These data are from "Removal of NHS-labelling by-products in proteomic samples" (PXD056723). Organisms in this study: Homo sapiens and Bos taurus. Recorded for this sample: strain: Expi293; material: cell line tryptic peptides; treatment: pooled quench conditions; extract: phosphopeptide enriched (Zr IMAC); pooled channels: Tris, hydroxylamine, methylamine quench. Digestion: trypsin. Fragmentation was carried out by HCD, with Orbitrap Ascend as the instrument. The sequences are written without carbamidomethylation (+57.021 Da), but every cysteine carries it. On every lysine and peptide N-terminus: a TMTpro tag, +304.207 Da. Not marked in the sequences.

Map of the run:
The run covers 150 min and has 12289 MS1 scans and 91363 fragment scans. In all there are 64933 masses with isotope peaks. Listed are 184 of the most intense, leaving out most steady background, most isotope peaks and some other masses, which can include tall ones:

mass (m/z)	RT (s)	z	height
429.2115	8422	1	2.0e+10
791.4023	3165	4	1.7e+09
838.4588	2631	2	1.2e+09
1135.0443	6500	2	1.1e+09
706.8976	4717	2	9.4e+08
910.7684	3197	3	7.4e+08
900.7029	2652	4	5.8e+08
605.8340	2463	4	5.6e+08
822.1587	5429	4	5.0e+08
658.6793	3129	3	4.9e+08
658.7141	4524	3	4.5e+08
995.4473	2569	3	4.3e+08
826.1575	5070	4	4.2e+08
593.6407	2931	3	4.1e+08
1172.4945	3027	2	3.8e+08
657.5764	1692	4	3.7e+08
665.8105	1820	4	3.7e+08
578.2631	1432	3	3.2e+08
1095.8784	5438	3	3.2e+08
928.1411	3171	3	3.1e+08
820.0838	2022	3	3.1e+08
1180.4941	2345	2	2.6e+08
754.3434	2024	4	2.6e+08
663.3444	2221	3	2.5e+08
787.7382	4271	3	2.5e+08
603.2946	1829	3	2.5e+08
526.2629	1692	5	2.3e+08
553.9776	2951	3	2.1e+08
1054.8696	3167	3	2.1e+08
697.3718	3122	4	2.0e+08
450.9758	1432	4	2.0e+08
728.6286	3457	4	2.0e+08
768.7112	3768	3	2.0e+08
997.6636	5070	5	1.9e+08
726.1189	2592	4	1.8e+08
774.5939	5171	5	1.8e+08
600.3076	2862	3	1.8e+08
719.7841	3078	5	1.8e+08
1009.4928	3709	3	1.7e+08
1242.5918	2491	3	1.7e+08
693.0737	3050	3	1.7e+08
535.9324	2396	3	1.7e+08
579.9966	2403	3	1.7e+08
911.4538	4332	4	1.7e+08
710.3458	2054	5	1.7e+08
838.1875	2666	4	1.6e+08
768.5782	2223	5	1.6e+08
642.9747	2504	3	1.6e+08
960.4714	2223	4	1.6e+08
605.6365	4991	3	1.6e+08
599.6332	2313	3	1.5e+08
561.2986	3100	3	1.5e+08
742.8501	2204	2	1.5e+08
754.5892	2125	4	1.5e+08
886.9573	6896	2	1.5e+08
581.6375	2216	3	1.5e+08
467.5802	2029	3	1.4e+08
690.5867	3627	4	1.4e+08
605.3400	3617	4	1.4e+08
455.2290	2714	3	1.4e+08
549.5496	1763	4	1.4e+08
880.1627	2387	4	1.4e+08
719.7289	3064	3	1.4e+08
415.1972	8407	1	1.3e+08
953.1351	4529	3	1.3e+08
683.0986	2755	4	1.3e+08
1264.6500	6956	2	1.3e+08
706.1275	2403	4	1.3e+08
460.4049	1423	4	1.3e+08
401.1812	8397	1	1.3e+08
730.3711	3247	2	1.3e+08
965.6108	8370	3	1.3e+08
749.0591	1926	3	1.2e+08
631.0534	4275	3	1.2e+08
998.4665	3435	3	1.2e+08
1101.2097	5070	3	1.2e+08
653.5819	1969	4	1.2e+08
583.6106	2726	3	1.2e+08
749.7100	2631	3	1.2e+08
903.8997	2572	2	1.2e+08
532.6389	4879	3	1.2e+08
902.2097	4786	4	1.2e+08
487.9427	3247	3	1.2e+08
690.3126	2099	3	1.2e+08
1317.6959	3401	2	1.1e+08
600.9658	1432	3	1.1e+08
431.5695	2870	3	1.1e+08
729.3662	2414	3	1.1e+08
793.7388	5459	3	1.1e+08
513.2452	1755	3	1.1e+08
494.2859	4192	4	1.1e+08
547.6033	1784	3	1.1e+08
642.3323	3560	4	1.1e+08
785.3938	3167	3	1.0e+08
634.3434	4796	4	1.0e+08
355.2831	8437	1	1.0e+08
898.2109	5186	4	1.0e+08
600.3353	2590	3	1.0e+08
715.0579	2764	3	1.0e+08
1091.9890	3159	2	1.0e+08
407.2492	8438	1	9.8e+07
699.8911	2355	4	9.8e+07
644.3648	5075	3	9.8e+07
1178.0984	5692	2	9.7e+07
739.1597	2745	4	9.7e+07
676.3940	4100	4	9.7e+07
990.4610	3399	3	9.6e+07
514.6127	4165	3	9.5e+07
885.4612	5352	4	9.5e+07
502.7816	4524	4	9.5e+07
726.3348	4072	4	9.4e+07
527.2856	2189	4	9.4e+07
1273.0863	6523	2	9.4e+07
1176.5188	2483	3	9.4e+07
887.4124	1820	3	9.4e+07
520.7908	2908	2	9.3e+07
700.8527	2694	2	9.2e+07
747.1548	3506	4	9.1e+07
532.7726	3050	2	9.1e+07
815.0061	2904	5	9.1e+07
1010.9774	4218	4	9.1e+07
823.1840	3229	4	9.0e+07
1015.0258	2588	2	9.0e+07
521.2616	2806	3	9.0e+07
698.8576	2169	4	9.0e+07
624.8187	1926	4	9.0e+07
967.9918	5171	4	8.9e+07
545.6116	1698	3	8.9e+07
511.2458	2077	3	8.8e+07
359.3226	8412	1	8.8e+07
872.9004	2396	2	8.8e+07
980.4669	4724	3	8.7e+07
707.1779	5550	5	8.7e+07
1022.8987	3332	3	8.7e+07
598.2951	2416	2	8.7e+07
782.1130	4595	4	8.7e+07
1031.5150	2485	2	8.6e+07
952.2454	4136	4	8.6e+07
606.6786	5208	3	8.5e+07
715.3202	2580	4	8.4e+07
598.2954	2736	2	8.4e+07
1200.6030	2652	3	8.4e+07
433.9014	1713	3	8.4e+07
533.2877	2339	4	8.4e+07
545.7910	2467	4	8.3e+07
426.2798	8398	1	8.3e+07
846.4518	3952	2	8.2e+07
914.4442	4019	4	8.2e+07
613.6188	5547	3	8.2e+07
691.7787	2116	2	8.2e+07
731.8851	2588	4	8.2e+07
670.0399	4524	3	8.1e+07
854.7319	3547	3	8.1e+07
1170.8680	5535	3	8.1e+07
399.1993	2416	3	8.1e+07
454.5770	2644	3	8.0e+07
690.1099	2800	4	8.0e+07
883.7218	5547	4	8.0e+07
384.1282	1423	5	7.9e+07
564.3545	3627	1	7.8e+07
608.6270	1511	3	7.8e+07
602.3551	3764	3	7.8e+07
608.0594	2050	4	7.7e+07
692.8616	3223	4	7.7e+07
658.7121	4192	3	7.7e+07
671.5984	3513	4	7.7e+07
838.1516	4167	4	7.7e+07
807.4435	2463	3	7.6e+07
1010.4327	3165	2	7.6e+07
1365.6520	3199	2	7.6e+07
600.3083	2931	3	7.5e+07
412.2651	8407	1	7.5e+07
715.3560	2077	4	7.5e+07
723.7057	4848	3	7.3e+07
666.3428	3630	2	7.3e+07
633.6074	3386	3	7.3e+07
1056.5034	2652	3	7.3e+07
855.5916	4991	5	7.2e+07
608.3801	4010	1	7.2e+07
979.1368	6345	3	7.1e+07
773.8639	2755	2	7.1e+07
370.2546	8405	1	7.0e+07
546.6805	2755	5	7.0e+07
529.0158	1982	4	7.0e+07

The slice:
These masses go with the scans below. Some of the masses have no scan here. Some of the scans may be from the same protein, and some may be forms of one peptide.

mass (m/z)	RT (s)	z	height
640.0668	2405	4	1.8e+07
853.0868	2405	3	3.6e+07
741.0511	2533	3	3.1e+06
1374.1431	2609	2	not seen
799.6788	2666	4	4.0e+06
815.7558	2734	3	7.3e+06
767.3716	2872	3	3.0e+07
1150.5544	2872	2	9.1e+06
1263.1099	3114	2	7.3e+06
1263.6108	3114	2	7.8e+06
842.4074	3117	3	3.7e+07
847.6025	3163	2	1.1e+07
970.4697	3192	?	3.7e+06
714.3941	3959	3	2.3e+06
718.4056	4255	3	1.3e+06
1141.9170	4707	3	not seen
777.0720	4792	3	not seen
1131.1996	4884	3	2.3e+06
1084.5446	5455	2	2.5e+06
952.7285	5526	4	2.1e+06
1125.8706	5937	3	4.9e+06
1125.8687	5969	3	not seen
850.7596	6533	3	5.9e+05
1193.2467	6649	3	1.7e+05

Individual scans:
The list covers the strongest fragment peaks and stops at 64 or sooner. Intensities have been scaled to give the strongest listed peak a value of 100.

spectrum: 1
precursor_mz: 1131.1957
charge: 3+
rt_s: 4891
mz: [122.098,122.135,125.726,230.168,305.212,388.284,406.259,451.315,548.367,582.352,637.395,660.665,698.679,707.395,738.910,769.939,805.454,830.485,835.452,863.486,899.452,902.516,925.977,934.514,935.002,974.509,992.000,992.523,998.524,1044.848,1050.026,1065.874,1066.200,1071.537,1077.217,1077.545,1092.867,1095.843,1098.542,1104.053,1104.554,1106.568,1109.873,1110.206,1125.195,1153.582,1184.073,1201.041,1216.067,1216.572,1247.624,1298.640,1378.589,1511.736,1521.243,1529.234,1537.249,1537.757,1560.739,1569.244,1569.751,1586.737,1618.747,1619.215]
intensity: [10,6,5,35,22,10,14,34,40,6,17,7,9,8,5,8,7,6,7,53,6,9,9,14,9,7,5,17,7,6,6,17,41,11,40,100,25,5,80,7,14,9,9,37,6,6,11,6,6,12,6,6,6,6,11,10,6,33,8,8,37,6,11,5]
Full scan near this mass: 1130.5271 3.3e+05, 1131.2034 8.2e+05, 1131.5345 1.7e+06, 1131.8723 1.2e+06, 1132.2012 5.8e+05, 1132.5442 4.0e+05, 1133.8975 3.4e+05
Sequences that fit:
1) TM(ox)FAQVES(ph)DDEEAKNEPEWK - 99%
Fragment annotation: 305.212 is whole tag | 406.259 is b1 | 451.315 is y1 | 637.395 is y2 | 707.395 is b4-64 | 769.939 is y7^2 | 805.454 is y8^2 | 835.452 is b5-64 | 863.486 is y4 | 899.452 is b5 | 925.977 is y10-17^2 | 974.509 is y5-18 | 992.000 is y11^2 | 992.523 is y5 | 998.524 is b6 | 1098.542 is precursor-98^3 | 1106.568 is y6 | 1109.873 is precursor-64^3 | 1125.195 is precursor-18^3 | 1216.067 is b16-98^2 | 1216.572 is b16-98^2+i

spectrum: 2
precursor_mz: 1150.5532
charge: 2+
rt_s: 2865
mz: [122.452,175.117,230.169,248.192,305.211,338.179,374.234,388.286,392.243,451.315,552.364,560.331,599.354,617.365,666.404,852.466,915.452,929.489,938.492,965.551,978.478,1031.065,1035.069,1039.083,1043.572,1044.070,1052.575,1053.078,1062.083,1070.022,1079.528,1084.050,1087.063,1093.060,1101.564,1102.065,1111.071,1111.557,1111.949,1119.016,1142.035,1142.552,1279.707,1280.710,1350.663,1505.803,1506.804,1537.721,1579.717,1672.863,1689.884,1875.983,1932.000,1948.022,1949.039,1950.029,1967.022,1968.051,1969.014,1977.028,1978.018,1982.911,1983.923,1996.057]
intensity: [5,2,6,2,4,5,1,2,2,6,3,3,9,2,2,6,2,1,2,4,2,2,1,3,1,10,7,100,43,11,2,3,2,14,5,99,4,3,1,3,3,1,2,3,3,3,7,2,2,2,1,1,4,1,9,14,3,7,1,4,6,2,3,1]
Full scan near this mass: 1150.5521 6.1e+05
Sequences that fit:
1) S(ph)RS(ph)PESQVIGENTK - 80%
2) SRS(ph)PES(ph)QVIGENTK - 10%
Too few site-determining ions to place the modification firmly.
Fragment annotation for the first candidate: 305.211 is whole tag | 451.315 is y1 | 552.364 is y2 | 666.404 is y3 | 852.466 is y5 | 965.551 is y6 | 1101.564 is precursor-98^2 | 1142.035 is precursor-17^2 | 1279.707 is y9 | 1280.710 is y9+i | 1350.663 is b9-98 | 1505.803 is y11

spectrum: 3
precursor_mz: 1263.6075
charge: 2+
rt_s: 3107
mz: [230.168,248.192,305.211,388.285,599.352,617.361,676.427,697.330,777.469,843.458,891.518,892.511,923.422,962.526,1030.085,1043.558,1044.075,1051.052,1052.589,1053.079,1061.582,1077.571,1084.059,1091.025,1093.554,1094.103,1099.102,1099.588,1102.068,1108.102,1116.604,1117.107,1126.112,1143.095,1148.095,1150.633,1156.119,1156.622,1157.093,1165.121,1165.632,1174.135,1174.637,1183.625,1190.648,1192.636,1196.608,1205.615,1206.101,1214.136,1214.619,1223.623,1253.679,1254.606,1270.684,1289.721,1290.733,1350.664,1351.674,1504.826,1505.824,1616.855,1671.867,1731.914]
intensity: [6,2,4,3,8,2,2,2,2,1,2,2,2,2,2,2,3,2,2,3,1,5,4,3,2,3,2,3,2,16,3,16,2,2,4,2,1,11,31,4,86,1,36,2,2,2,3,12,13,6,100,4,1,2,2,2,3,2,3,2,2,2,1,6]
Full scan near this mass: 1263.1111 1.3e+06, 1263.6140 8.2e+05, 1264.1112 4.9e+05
Sequences that fit:
1) S(ph)RS(ph)PESQVIGENTKQP as its M+1 isotope - 40%
2) SRS(ph)PES(ph)QVIGENTKQP as its M+1 isotope - 30%
3) S(ph)RSPES(ph)QVIGENTKQP as its M+1 isotope - 20%
Too few site-determining ions to place the modification firmly.
Fragment annotation for the first candidate: 305.211 is whole tag | 676.427 is y3 | 697.330 is b3-98 | 777.469 is y4 | 891.518 is y5 | 923.422 is b5-98 | 1077.571 is y7 | 1190.648 is y8 | 1214.136 is precursor-98^2 | 1254.606 is precursor-17^2 | 1289.721 is y9 | 1290.733 is y9+i | 1350.664 is b9-98 | 1351.674 is b9-98+i | 1504.826 is y11 | 1505.824 is y11+i | 1616.855 is y12-17

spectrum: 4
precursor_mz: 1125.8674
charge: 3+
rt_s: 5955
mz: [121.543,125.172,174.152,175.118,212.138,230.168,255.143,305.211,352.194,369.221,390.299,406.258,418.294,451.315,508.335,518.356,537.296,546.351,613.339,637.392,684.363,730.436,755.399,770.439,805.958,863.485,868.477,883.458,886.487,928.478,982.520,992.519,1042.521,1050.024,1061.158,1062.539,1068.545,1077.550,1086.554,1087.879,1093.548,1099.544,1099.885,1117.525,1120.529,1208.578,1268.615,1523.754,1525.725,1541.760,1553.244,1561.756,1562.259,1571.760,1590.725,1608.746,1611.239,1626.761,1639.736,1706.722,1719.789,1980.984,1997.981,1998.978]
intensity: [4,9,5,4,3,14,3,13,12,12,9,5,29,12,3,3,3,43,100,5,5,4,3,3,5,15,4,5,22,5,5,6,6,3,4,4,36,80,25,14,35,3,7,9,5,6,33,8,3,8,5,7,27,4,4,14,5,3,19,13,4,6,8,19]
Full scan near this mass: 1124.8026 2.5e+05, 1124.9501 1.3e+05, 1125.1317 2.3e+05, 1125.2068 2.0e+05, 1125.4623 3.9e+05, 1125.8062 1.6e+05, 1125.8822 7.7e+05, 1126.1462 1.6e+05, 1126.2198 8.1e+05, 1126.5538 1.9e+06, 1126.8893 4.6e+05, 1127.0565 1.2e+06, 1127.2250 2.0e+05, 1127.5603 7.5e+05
Compared with scan 1, this peptide measures about 15.98 Da lighter. Recurring here: that scan's b1, y1, y2, y4 and y5. Moved by the same mass: scan 1's b5 to 883.458, b6 to 982.520.
Sequences that fit:
1) TMFAQVES(ph)DDEEAKNEPEWK - 99%
Fragment annotation: 305.211 is whole tag | 406.258 is b1 | 451.315 is y1 | 537.296 is b2 | 637.392 is y2 | 684.363 is b3 | 755.399 is b4 | 863.485 is y4 | 883.458 is b5 | 982.520 is b6 | 992.519 is y5 | 1093.548 is b7-18

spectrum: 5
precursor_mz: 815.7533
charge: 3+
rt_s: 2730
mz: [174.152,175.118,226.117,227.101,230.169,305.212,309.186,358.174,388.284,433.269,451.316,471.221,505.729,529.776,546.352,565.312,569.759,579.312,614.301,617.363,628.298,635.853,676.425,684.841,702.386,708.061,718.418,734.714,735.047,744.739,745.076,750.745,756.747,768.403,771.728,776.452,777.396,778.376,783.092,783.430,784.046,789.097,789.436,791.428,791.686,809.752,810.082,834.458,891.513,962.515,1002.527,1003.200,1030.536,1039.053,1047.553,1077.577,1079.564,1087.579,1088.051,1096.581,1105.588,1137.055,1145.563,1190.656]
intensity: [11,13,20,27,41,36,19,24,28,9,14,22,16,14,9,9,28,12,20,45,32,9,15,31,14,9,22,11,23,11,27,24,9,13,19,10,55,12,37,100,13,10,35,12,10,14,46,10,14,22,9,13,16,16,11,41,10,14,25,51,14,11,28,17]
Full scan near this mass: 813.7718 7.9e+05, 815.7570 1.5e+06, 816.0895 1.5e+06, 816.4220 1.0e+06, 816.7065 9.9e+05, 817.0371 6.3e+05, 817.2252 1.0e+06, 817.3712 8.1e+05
Sequences that fit:
1) SRS(ph)PESQVIGENTKQP - 90%
Fragment annotation: 226.117 is y2-18 | 227.101 is y2-17 | 305.212 is whole tag | 309.186 is b3-98^2 | 358.174 is b3^2 | 471.221 is b5^2 | 505.729 is b6-18^2 | 529.776 is b7-98^2 | 569.759 is b7-18^2 | 579.312 is b8-98^2 | 617.363 is b3-98 | 628.298 is b8^2 | 635.853 is b9-98^2 | 676.425 is y3 | 684.841 is b9^2 | 776.452 is internal-NTKQ | 783.092 is precursor-98^3 | 783.430 is precursor-98^3+i | 809.752 is precursor-18^3 | 810.082 is precursor-17^3 | 891.513 is y5 | 1077.577 is y7 | 1190.656 is y8

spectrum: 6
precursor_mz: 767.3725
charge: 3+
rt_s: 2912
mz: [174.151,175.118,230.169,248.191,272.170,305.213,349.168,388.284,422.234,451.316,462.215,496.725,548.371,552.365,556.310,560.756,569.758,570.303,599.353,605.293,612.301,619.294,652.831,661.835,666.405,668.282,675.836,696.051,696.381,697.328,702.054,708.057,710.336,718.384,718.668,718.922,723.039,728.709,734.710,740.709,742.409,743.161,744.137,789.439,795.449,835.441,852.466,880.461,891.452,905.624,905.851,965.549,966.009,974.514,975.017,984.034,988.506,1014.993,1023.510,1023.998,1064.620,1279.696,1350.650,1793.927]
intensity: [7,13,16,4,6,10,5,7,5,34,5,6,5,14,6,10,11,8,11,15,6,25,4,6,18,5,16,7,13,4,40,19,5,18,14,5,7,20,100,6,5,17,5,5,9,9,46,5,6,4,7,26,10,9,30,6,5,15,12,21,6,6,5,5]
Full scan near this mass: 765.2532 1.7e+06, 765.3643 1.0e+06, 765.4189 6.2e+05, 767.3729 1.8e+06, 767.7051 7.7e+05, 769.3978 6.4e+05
Sequences that fit:
1) S(ph)RS(ph)PESQVIGENTK - 99%
Fragment annotation: 305.213 is whole tag | 349.168 is b3-98^2 | 451.316 is y1 | 462.215 is b5-98^2 | 552.365 is y2 | 569.758 is b7-98^2 | 619.294 is b8-98^2 | 666.405 is y3 | 668.282 is b8^2 | 675.836 is b9-98^2 | 697.328 is b3-98 | 734.710 is precursor-98^3 | 795.449 is y4 | 835.441 is y5-17 | 852.466 is y5 | 965.549 is y6 | 1064.620 is y7 | 1279.696 is y9 | 1350.650 is b9-98

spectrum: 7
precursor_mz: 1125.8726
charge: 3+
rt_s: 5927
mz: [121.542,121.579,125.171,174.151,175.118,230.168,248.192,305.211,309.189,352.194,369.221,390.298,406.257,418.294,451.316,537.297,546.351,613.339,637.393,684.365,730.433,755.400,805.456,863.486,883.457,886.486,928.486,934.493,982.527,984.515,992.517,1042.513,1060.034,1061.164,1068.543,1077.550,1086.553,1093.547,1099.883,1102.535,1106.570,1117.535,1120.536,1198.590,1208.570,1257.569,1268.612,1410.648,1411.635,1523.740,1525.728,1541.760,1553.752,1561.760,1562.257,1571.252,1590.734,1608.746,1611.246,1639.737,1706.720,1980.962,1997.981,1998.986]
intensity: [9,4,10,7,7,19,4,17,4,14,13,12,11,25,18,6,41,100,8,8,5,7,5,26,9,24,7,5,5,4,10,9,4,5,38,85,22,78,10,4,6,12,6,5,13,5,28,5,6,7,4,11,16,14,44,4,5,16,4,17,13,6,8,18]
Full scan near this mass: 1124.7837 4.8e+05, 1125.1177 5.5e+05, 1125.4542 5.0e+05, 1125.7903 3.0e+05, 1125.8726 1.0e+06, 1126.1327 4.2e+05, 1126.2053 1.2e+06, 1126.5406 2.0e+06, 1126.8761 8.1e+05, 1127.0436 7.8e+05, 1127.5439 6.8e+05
The same precursor as scan 4 and at about the same time. Shared peaks include scan 4's b2, b3, b4, b5, b6, y1, y2 and y4.
Sequences that fit:
1) TMFAQVES(ph)DDEEAKNEPEWK - 99%
Fragment annotation: 305.211 is whole tag | 406.257 is b1 | 451.316 is y1 | 537.297 is b2 | 637.393 is y2 | 684.365 is b3 | 755.400 is b4 | 805.456 is y8^2 | 863.486 is y4 | 883.457 is b5 | 934.493 is y10^2 | 982.527 is b6 | 1093.547 is b7-18 | 1106.570 is y6 | 1410.648 is b10-98 | 1411.635 is y18-17^2

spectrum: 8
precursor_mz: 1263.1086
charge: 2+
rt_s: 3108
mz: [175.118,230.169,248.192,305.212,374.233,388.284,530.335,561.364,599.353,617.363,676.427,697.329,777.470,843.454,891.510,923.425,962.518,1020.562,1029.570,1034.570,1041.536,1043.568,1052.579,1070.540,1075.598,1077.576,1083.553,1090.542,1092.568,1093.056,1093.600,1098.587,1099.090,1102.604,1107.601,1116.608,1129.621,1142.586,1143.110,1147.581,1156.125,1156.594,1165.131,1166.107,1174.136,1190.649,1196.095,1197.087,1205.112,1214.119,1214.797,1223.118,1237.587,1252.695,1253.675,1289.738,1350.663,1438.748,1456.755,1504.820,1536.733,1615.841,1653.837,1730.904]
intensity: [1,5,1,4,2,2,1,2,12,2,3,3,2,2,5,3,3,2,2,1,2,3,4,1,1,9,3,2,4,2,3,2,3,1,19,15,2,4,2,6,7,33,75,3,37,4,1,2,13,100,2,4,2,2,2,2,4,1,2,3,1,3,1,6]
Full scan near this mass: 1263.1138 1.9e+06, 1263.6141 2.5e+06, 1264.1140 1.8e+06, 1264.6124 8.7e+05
Relative to scan 5, the neutral mass is about 79.96 Da heavier. The peaks in common include scan 5's y3, y5, y7 and y8.
Sequences that fit:
1) S(ph)RS(ph)PESQVIGENTKQP - 95%
Fragment annotation: 305.212 is whole tag | 530.335 is b2-98 | 561.364 is internal-KQ | 676.427 is y3 | 697.329 is b3-98 | 777.470 is y4 | 891.510 is y5 | 923.425 is b5-98 | 1020.562 is y6 | 1077.576 is y7 | 1092.568 is b14-98^2 | 1156.594 is b15-98^2 | 1190.649 is y8 | 1214.119 is precursor-98^2 | 1237.587 is b8-98 | 1289.738 is y9 | 1350.663 is b9-98 | 1504.820 is y11 | 1536.733 is b11-98 | 1615.841 is y12-18 | 1730.904 is y13

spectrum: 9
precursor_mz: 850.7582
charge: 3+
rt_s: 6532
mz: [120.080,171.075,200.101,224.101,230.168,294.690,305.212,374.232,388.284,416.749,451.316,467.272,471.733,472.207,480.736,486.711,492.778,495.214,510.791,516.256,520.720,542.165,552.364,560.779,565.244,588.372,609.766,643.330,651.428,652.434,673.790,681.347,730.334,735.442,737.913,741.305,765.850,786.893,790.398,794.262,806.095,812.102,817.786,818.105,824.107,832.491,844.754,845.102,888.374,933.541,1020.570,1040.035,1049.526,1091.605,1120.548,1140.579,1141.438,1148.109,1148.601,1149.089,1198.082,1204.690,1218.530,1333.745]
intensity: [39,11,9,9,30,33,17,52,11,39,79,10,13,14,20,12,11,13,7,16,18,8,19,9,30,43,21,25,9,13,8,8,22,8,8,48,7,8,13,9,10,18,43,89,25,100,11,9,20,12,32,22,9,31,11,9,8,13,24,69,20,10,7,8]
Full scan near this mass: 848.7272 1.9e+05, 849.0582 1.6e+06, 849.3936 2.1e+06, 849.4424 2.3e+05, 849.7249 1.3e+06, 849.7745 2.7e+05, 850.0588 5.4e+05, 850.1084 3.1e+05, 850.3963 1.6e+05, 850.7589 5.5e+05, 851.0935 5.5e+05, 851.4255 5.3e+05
Sequences that fit:
1) S(ph)PGDFTSAAQLASTPFHK - 99%
Fragment annotation: 120.080 is imm F | 200.101 is internal-AQ | 294.690 is y2^2 | 305.212 is whole tag | 416.749 is y4^2 | 451.316 is y1 | 467.272 is y5^2 | 472.207 is b1 | 510.791 is y6^2 | 588.372 is y2 | 643.330 is b4-98 | 735.442 is y3 | 737.913 is y11^2 | 741.305 is b4 | 790.398 is b5-98 | 818.105 is precursor-98^3 | 832.491 is y4 | 844.754 is precursor-18^3 | 888.374 is b5 | 933.541 is y5 | 1020.570 is y6 | 1040.035 is y17^2 | 1091.605 is y7 | 1120.548 is b9-98 | 1204.690 is y8 | 1218.530 is b9

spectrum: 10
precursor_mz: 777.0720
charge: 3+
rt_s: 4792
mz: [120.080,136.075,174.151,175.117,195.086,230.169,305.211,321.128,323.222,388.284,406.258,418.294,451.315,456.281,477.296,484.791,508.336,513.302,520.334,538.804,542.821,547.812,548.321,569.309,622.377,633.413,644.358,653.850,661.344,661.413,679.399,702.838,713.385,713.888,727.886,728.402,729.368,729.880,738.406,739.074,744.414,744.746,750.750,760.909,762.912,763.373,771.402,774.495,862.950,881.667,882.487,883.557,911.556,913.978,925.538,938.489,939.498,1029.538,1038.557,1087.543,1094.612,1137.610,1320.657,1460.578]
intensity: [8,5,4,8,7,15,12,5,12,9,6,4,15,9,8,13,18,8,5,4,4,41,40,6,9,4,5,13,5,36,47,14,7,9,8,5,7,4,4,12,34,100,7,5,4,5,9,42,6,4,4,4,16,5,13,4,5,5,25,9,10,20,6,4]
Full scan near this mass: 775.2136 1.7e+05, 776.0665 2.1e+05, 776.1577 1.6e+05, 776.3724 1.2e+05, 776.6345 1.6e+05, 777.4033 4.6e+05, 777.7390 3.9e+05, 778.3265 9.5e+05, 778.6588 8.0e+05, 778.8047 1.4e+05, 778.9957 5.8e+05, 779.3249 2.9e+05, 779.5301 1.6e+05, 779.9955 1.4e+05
Sequences that fit:
1) TAAILHGGS(ph)PDFVGNGK - 99%
Fragment annotation: 120.080 is imm F | 195.086 is internal-HG | 305.211 is whole tag | 406.258 is b1 | 451.315 is y1 | 456.281 is b6^2 | 477.296 is b2 | 484.791 is b7^2 | 508.336 is y2 | 513.302 is b8^2 | 520.334 is a3 | 547.812 is b9-98^2 | 569.309 is y8^2 | 622.377 is y3 | 653.850 is b11-98^2 | 661.413 is b4 | 679.399 is y4 | 702.838 is b11^2 | 729.368 is y12-98^2 | 744.414 is precursor-98^3 | 771.402 is precursor-17^3 | 774.495 is b5 | 883.557 is a6 | 911.556 is b6 | 925.538 is y6 | 1094.612 is b9-98 | 1137.610 is y8

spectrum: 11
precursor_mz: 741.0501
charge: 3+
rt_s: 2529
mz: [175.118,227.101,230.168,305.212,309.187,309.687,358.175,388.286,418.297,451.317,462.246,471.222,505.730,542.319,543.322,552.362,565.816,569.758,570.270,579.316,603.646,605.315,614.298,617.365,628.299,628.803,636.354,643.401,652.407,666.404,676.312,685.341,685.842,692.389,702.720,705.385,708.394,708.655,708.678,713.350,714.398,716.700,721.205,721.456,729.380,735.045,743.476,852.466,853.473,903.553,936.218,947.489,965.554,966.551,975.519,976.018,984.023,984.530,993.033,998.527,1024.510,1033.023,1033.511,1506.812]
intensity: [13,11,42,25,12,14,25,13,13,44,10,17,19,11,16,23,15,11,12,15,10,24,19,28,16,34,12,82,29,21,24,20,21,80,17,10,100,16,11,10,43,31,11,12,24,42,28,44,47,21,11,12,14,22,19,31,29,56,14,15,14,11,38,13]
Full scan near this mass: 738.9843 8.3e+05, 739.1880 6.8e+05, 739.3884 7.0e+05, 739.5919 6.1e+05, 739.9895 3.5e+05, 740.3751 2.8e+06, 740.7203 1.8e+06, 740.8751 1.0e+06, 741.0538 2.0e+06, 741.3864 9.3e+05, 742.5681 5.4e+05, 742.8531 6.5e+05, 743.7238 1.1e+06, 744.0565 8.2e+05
Sequences that fit:
1) SRS(ph)PESQVIGENTK as its M+1 isotope - 90%
Fragment annotation: 305.212 is whole tag | 309.187 is b3-98^2 | 309.687 is b3-98^2+i | 358.175 is b3^2 | 451.317 is y1 | 471.222 is b5^2 | 505.730 is b6-18^2 | 552.362 is y2 | 569.758 is b7-18^2 | 579.316 is b8-98^2 | 617.365 is b3-98 | 628.299 is b8^2 | 628.803 is b8^2+i | 666.404 is y3 | 713.350 is b10^2 | 735.045 is precursor-17^3 | 852.466 is y5 | 853.473 is y5+i | 965.554 is y6 | 966.551 is y6+i

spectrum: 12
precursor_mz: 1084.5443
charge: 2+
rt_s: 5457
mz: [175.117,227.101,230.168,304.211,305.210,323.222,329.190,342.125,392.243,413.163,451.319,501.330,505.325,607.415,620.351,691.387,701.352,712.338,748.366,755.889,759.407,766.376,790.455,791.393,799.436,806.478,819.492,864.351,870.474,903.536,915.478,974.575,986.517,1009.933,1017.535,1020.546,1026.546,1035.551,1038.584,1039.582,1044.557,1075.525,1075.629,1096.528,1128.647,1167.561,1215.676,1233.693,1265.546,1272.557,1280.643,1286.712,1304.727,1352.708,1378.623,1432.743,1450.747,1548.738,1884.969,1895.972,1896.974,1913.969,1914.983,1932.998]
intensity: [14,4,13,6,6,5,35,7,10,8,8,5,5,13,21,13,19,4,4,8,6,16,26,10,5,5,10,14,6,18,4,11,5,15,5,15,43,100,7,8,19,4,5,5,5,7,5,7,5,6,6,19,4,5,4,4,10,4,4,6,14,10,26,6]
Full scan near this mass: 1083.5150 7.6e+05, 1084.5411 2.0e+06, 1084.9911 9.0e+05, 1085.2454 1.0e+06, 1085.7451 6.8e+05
Sequences that fit:
1) SIDAVIATASAPPSSS(ph)PGR - 70%
2) SIDAVIATASAPPS(ph)SSPGR - 15%
3) SIDAVIATASAPPSS(ph)SPGR - 10%
Too few site-determining ions to place the modification firmly.
Fragment annotation for the first candidate: 175.117 is y1 | 305.210 is whole tag | 329.190 is y3 | 392.243 is b1 | 505.325 is b2 | 620.351 is b3 | 691.387 is b4 | 766.376 is y8-98 | 790.455 is b5 | 864.351 is y8 | 903.536 is b6 | 974.575 is b7 | 1035.551 is precursor-98^2 | 1075.525 is precursor-18^2 | 1075.629 is b8 | 1096.528 is y12-98 | 1128.647 is b9-18 | 1167.561 is y13-98 | 1215.676 is b10-18 | 1233.693 is b10 | 1265.546 is y13 | 1280.643 is y14-98 | 1286.712 is b11-18 | 1304.727 is b11 | 1378.623 is y14 | 1450.747 is y16-98 | 1548.738 is y16 | 1895.972 is b18-98 | 1896.974 is b18-98+i

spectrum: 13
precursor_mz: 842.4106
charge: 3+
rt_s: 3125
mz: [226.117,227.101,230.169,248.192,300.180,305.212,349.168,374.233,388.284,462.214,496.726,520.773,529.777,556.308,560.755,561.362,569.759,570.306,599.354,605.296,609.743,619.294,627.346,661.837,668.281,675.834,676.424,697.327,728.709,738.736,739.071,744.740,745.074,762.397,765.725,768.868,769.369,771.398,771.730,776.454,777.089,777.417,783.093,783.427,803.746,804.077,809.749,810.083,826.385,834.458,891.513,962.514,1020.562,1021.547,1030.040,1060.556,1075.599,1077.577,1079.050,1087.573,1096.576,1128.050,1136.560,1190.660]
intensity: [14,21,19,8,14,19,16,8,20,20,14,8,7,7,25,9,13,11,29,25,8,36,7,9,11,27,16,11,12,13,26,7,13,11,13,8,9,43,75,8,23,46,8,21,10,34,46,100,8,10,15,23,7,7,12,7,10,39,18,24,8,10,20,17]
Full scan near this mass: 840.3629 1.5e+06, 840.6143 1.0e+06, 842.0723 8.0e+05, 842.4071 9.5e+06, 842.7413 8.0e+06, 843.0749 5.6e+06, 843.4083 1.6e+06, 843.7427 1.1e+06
Same neutral mass as scan 8, in a different charge state and at about the same time. The peaks in common include scan 8's y3, y5, y6, y7 and y8.
Sequences that fit:
1) S(ph)RS(ph)PESQVIGENTKQP - 99%
Fragment annotation: 226.117 is y2-18 | 227.101 is y2-17 | 305.212 is whole tag | 349.168 is b3-98^2 | 462.214 is b5-98^2 | 569.759 is b7-98^2 | 609.743 is b7-18^2 | 619.294 is b8-98^2 | 668.281 is b8^2 | 675.834 is b9-98^2 | 676.424 is y3 | 697.327 is b3-98 | 768.868 is b11-98^2 | 769.369 is b11-98^2+i | 776.454 is internal-NTKQ | 809.749 is precursor-98^3 | 810.083 is precursor-98^3+i | 891.513 is y5 | 1020.562 is y6 | 1060.556 is y7-17 | 1077.577 is y7 | 1190.660 is y8

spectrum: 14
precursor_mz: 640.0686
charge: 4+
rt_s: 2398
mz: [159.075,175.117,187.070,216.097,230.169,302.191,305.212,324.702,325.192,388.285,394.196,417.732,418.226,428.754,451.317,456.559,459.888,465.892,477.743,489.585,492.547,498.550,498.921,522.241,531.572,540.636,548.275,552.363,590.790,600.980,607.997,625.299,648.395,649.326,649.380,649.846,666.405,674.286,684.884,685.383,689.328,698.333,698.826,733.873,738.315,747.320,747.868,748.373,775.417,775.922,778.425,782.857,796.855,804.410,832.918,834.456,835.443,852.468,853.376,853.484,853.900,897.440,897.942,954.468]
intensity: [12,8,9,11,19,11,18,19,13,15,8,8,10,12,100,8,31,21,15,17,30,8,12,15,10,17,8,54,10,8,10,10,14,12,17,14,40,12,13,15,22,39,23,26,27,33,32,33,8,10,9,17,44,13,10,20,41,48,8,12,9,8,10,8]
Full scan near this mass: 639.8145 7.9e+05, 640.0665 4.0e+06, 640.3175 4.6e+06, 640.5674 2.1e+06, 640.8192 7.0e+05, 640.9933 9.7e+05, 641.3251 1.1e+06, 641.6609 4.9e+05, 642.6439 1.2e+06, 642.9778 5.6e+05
Against scan 6, this peptide measures about 257.15 Da heavier. Recurring here: scan 6's y1, y2, y3 and y5. Moved by the same mass, divided by the ion's charge: scan 6's b8^2 to 796.855 (b10^2 here).
Sequences that fit:
1) T(ph)RSRS(ph)PESQVIGENTK - 55%
2) TRS(ph)RS(ph)PESQVIGENTK - 30%
3) T(ph)RS(ph)RSPESQVIGENTK - 10%
Too few site-determining ions to place the modification firmly.
Fragment annotation for the first candidate: 159.075 is internal-GE-28 | 187.070 is internal-GE | 216.097 is internal-SQ | 305.212 is whole tag | 324.702 is y3-18^2 | 325.192 is y3-17^2 | 417.732 is y5-18^2 | 418.226 is y5-17^2 | 451.317 is y1 | 477.743 is b5-98^2 | 498.550 is b9^3 | 531.572 is b10^3 | 552.363 is y2 | 590.790 is b7-98^2 | 625.299 is b2-17 | 648.395 is y3-18 | 649.380 is y3-17 | 666.405 is y3 | 674.286 is b8-18^2 | 698.333 is b9-98^2 | 738.315 is b9-18^2 | 747.320 is b9^2 | 747.868 is b10-98^2 | 748.373 is b10-98^2+i | 778.425 is y4-17 | 796.855 is b10^2 | 804.410 is b11-98^2 | 832.918 is b12-98^2 | 834.456 is y5-18 | 835.443 is y5-17 | 852.468 is y5 | 897.440 is b13-98^2 | 897.942 is b13-98^2+i | 954.468 is b5-98

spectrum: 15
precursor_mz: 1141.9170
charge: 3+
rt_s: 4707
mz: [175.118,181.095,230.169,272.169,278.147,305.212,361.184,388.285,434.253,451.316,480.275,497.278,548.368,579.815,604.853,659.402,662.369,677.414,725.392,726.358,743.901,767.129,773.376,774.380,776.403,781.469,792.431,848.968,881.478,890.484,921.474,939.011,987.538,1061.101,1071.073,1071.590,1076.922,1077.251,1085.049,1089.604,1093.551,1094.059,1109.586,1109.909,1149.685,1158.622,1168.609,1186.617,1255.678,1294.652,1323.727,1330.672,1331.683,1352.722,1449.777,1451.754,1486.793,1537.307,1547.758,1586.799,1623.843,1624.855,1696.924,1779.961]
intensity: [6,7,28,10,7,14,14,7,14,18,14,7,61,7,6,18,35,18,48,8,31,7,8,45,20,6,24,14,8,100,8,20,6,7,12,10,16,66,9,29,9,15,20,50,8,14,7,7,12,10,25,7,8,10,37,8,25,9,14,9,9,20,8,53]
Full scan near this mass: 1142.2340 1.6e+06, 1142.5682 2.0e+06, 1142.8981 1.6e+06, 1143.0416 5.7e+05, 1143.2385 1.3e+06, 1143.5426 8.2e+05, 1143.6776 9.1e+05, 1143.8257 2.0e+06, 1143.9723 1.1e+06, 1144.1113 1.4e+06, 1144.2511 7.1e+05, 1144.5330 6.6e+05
Sequences that fit:
1) EIDPENFKDIMEETEEKAADR as its M+2 isotope - 55%
Fragment annotation: 175.118 is y1 | 181.095 is y3^2 | 305.212 is whole tag | 361.184 is y3 | 434.253 is b1 | 497.278 is y6^2 | 662.369 is b3 | 848.968 is b9^2 | 1352.722 is y9 | 1486.793 is b17-18^2 | 1696.924 is b9

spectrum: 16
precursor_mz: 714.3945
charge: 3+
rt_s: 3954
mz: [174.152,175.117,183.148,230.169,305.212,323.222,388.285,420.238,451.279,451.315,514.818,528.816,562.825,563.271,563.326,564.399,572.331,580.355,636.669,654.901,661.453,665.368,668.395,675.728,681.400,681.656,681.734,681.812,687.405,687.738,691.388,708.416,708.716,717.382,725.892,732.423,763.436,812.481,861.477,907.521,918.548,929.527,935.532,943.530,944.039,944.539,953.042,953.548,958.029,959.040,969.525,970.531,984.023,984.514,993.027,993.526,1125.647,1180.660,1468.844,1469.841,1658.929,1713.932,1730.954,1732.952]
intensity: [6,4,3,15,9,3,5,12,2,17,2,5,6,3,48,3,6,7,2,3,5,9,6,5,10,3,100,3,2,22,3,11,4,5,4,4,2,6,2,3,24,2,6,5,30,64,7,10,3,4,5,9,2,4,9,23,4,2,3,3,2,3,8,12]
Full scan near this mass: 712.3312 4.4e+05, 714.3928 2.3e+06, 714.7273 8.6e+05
Sequences that fit:
1) DGKFS(ph)PIQEK - 99%
Fragment annotation: 305.212 is whole tag | 420.238 is b1 | 451.315 is y1 | 528.816 is b4^2 | 563.326 is y2-17 | 580.355 is y2 | 668.395 is b7-98^2 | 681.734 is precursor-98^3 | 691.388 is y3-17 | 708.416 is y3 | 708.716 is precursor-17^3 | 717.382 is b7^2 | 732.423 is b8-98^2 | 812.481 is y9-98^2 | 861.477 is y9^2 | 918.548 is y5 | 1125.647 is b5-98

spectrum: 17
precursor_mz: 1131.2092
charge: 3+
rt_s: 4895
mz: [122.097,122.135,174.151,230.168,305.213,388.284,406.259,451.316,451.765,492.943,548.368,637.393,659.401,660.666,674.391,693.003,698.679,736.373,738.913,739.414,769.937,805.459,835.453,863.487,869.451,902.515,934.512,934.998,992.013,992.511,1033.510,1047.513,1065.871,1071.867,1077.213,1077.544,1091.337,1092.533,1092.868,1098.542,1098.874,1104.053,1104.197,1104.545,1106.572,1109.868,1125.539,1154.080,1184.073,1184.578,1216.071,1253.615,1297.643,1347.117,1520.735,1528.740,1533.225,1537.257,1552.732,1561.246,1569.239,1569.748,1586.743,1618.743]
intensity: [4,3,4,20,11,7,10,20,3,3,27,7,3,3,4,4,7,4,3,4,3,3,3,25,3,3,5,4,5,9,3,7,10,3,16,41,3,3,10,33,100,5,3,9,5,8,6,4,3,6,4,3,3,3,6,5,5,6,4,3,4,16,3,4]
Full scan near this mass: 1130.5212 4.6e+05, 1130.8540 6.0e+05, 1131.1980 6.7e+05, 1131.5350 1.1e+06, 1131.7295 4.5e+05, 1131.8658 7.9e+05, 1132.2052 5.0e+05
The same precursor as scan 1 and at about the same time. Recurring here: scan 1's b1, y1, y2, y4, y6, y7^2, y8^2 and y11^2.
Sequences that fit:
1) TM(ox)FAQVES(ph)DDEEAKNEPEWK - 98%
Fragment annotation: 305.213 is whole tag | 406.259 is b1 | 451.316 is y1 | 637.393 is y2 | 769.937 is y7^2 | 805.459 is y8^2 | 835.453 is b5-64 | 863.487 is y4 | 992.013 is y11^2 | 992.511 is y11^2+i | 1098.542 is precursor-98^3 | 1098.874 is precursor-98^3+i | 1106.572 is y6 | 1109.868 is precursor-64^3 | 1216.071 is b16-98^2 | 1297.643 is y17-98^2

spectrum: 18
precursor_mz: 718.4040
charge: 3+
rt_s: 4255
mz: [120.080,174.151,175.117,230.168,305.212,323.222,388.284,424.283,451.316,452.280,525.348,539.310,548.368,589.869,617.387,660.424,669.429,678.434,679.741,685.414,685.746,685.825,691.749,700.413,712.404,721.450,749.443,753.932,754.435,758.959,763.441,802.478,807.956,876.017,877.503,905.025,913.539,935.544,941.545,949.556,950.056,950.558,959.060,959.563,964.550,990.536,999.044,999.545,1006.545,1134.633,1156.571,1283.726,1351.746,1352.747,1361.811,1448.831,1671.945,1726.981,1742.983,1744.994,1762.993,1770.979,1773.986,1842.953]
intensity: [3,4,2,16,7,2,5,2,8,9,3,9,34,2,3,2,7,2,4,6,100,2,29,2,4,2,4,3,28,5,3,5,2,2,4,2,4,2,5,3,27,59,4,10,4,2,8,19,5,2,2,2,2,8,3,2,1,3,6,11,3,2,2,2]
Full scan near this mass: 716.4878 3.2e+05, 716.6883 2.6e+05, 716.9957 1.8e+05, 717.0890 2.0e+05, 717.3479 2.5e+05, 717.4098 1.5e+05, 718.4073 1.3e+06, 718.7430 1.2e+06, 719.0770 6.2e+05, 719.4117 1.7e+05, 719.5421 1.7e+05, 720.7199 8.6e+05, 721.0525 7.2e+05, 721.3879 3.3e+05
Sequences that fit:
1) FSPIQEKS(ph)PK - 99%
Fragment annotation: 120.080 is imm F | 305.212 is whole tag | 424.283 is a1 | 451.316 is y1 | 452.280 is b1 | 525.348 is y4-98^2 | 539.310 is b2 | 548.368 is y2 | 589.869 is y5-98^2 | 617.387 is y3-98 | 685.746 is precursor-98^3 | 712.404 is precursor-18^3 | 721.450 is a4 | 749.443 is b4 | 754.435 is b8-98^2 | 758.959 is y8-98^2 | 802.478 is y9-98^2 | 807.956 is y8^2 | 877.503 is b5 | 1006.545 is b6

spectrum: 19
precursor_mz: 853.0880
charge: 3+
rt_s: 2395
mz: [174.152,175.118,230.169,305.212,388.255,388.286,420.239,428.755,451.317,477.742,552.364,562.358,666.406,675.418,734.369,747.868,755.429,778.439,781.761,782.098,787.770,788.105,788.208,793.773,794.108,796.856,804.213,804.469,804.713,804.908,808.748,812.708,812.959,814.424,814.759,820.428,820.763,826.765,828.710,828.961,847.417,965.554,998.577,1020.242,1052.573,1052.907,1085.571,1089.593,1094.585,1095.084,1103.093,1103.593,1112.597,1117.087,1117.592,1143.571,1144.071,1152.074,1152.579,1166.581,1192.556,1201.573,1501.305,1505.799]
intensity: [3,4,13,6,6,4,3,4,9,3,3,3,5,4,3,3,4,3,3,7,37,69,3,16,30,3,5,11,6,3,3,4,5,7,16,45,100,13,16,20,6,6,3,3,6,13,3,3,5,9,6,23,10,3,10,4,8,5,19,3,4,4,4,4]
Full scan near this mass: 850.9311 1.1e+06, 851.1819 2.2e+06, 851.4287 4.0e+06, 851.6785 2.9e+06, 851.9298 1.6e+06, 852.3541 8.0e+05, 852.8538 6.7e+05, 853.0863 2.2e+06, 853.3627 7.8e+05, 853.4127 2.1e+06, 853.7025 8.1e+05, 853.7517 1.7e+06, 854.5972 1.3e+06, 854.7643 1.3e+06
Compared with scan 6, this peptide measures about 257.15 Da heavier. Shared peaks include that scan's y1, y2, y3 and y6. Shifted by that mass, divided by the ion's charge: scan 6's b8^2 to 796.856 (b10^2 here).
Sequences that fit:
1) TRS(ph)RS(ph)PESQVIGENTK - 70%
2) T(ph)RSRS(ph)PESQVIGENTK - 10%
Too few site-determining ions to place the modification firmly.
Fragment annotation for the first candidate: 305.212 is whole tag | 451.317 is y1 | 477.742 is b5-98^2 | 552.364 is y2 | 562.358 is b2 | 666.406 is y3 | 747.868 is b10-98^2 | 796.856 is b10^2 | 820.428 is precursor-98^3 | 820.763 is precursor-98^3+i | 847.417 is precursor-17^3 | 965.554 is y6 | 1505.799 is y11

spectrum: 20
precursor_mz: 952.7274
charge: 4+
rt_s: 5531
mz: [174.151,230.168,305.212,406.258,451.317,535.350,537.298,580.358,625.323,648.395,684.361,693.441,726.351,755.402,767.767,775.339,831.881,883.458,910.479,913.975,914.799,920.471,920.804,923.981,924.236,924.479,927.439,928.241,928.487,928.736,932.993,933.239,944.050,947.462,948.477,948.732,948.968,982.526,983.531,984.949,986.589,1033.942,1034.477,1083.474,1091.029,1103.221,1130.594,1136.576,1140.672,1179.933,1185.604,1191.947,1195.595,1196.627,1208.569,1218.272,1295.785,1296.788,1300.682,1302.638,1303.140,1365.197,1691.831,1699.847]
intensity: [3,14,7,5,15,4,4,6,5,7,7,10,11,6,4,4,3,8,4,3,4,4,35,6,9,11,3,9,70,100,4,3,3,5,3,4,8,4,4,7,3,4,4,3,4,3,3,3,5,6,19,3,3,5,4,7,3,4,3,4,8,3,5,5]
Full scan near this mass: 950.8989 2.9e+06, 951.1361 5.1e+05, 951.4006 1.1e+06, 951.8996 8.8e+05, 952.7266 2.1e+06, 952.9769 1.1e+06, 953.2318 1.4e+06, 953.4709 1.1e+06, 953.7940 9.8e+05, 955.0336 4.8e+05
Relative to scan 7, the neutral mass is about 432.28 Da heavier. Shared peaks include scan 7's b1, b2, b3, b4, b5, b6 and y1. Moved by the same mass: scan 7's y4 to 1295.785 (y5 here).
Sequences that fit:
1) TMFAQVES(ph)DDEEAKNEPEWKK - 90%
Fragment annotation: 305.212 is whole tag | 406.258 is b1 | 451.317 is y1 | 535.350 is y3^2 | 537.298 is b2 | 648.395 is y5^2 | 684.361 is b3 | 755.402 is b4 | 883.458 is b5 | 928.241 is precursor-98^4 | 948.477 is precursor-17^4 | 948.732 is precursor-17^4+i | 982.526 is b6 | 983.531 is b6+i | 1295.785 is y5 | 1296.788 is y5+i

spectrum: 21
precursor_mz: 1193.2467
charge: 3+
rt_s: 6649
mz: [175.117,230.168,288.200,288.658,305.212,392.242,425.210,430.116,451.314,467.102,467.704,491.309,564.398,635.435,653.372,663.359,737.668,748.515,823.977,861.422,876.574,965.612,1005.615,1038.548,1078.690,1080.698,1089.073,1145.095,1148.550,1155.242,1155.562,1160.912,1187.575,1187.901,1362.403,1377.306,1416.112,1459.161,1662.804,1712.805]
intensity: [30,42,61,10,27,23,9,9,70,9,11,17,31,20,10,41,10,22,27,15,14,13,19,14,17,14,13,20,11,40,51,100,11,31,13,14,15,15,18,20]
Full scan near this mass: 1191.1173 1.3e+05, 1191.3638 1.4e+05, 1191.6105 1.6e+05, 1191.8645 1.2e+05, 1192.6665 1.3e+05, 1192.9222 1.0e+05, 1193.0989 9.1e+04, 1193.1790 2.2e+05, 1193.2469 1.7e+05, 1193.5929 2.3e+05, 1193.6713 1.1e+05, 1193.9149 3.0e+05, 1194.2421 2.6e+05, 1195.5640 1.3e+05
Sequences that fit:
1) SVGDES(ph)WEQTQEGDVGALYHEQLALK - 85%
Fragment annotation: 305.212 is whole tag | 392.242 is b1 | 451.314 is y1 | 491.309 is b2 | 564.398 is y2 | 635.435 is y3 | 653.372 is y8^2 | 663.359 is b4 | 748.515 is y4 | 861.422 is b6-98 | 876.574 is y5 | 1005.615 is y6

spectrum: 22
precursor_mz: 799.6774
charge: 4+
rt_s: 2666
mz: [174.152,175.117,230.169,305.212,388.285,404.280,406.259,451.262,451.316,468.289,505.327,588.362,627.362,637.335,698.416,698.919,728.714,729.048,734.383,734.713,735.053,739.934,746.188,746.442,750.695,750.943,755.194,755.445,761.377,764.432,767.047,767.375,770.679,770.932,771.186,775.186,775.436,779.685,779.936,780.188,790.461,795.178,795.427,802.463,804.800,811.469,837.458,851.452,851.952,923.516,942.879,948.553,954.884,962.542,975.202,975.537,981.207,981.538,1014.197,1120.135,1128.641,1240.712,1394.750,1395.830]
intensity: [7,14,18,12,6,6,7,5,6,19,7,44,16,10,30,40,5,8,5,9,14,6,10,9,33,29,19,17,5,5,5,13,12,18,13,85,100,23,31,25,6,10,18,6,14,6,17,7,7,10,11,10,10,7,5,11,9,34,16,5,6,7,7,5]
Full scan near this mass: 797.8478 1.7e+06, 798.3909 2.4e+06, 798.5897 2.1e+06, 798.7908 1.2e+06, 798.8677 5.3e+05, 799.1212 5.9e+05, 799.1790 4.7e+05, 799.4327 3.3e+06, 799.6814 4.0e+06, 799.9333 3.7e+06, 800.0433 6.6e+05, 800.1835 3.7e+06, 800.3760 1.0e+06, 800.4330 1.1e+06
Sequences that fit: none found

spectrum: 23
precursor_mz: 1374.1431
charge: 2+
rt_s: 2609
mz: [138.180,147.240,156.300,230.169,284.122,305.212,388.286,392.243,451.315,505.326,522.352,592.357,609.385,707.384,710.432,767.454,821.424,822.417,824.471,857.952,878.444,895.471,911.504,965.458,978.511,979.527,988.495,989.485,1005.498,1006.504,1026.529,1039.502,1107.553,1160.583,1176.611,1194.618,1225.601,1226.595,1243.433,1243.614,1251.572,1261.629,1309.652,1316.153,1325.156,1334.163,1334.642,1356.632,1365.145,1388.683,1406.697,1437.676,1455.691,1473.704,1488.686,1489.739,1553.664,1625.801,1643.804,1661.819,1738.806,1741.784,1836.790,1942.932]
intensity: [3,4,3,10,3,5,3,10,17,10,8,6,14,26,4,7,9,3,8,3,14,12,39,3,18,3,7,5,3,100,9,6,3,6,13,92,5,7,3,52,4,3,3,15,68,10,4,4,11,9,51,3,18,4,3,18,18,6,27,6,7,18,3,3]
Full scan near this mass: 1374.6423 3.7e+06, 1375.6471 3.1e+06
Sequences that fit:
1) SLSDNGQPGT(ph)PDPADSGGTSAK - 99%
Fragment annotation: 284.122 is internal-DPA | 305.212 is whole tag | 392.243 is b1 | 451.315 is y1 | 505.326 is b2 | 522.352 is y2 | 592.357 is b3 | 609.385 is y3 | 707.384 is b4 | 710.432 is y4 | 767.454 is y5 | 821.424 is b5 | 824.471 is y6 | 878.444 is b6 | 911.504 is y7 | 978.511 is a7 | 988.495 is b7-18 | 989.485 is b7-17 | 1006.504 is b7 | 1026.529 is y8 | 1160.583 is b9 | 1176.611 is y10-18 | 1194.618 is y10 | 1243.614 is b10-98 | 1309.652 is y11 | 1325.156 is precursor-98^2 | 1365.145 is precursor-18^2 | 1388.683 is y12-18 | 1406.697 is y12 | 1455.691 is b12-98 | 1489.739 is y13-98 | 1553.664 is b12 | 1643.804 is y15-98 | 1738.806 is b15-98 | 1741.784 is y15 | 1836.790 is b15 | 1942.932 is y18-98

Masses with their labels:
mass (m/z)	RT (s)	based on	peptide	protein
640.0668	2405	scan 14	T(ph)RSRS(ph)PESQVIGENTK (site uncertain)	ZRANB2 (or a close relative)
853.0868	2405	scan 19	TRS(ph)RS(ph)PESQVIGENTK (uncertain)	ZRANB2 (or a close relative), if the peptide is right
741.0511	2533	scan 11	SRS(ph)PESQVIGENTK as its M+1 isotope	ZRANB2 (or a close relative)
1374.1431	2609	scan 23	SLSDNGQPGT(ph)PDPADSGGTSAK	UTP20
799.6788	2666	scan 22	no label	-
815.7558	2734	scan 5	SRS(ph)PESQVIGENTKQP	ZRANB2 (or a close relative)
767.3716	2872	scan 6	S(ph)RS(ph)PESQVIGENTK	ZRANB2 (or a close relative)
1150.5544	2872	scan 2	S(ph)RS(ph)PESQVIGENTK (site uncertain)	ZRANB2 (or a close relative)
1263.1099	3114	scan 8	S(ph)RS(ph)PESQVIGENTKQP	ZRANB2 (or a close relative)
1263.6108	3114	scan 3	S(ph)RS(ph)PESQVIGENTKQP as its M+1 isotope (site uncertain)	ZRANB2 (or a close relative)
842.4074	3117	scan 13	S(ph)RS(ph)PESQVIGENTKQP	ZRANB2 (or a close relative)
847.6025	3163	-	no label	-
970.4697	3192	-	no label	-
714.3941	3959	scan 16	DGKFS(ph)PIQEK	BUB1
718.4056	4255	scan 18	FSPIQEKS(ph)PK	BUB1
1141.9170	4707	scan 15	EIDPENFKDIMEETEEKAADR as its M+2 isotope (uncertain)	UTP20, if the peptide is right
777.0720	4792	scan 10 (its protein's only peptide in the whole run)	TAAILHGGS(ph)PDFVGNGK	EIF2AK4 (rests on one peptide)
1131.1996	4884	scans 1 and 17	TM(ox)FAQVES(ph)DDEEAKNEPEWK	WDR70
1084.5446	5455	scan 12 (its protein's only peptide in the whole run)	SIDAVIATASAPPSSS(ph)PGR (site uncertain)	ASH1L (rests on one peptide)
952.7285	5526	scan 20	TMFAQVES(ph)DDEEAKNEPEWKK	WDR70
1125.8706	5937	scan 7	TMFAQVES(ph)DDEEAKNEPEWK	WDR70
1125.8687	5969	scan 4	TMFAQVES(ph)DDEEAKNEPEWK	WDR70
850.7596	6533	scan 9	S(ph)PGDFTSAAQLASTPFHK	BUB1
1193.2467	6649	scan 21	SVGDES(ph)WEQTQEGDVGALYHEQLALK	UTP20

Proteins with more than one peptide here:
- Scans 1, 4, 7, 17 and 20: 2 peptides of WD repeat-containing protein 70 (WDR70, Q9NW82). These scans cover residues 631-651 of its 654 residues.
- Scans 2, 3, 5, 6, 8, 11, 13 and 14: 3 peptides of Isoform 2 of Zinc finger Ran-binding domain-containing protein 2 (ZRANB2, O95218-2). These scans cover residues 303-320 of its 320 residues. Each could also come from a close relative. Scan 19 may belong here too.
- Scans 9, 16 and 18: 3 peptides of Mitotic checkpoint serine/threonine-protein kinase BUB1 (BUB1, O43683). These scans cover residues 596-613 and 651-663 of its 1085 residues.
- Scans 21 and 23: 2 peptides of Small subunit processome component 20 homolog (UTP20, O75691). These scans cover residues 783-808 and 1732-1753 of its 2785 residues. Scan 15 may belong here too.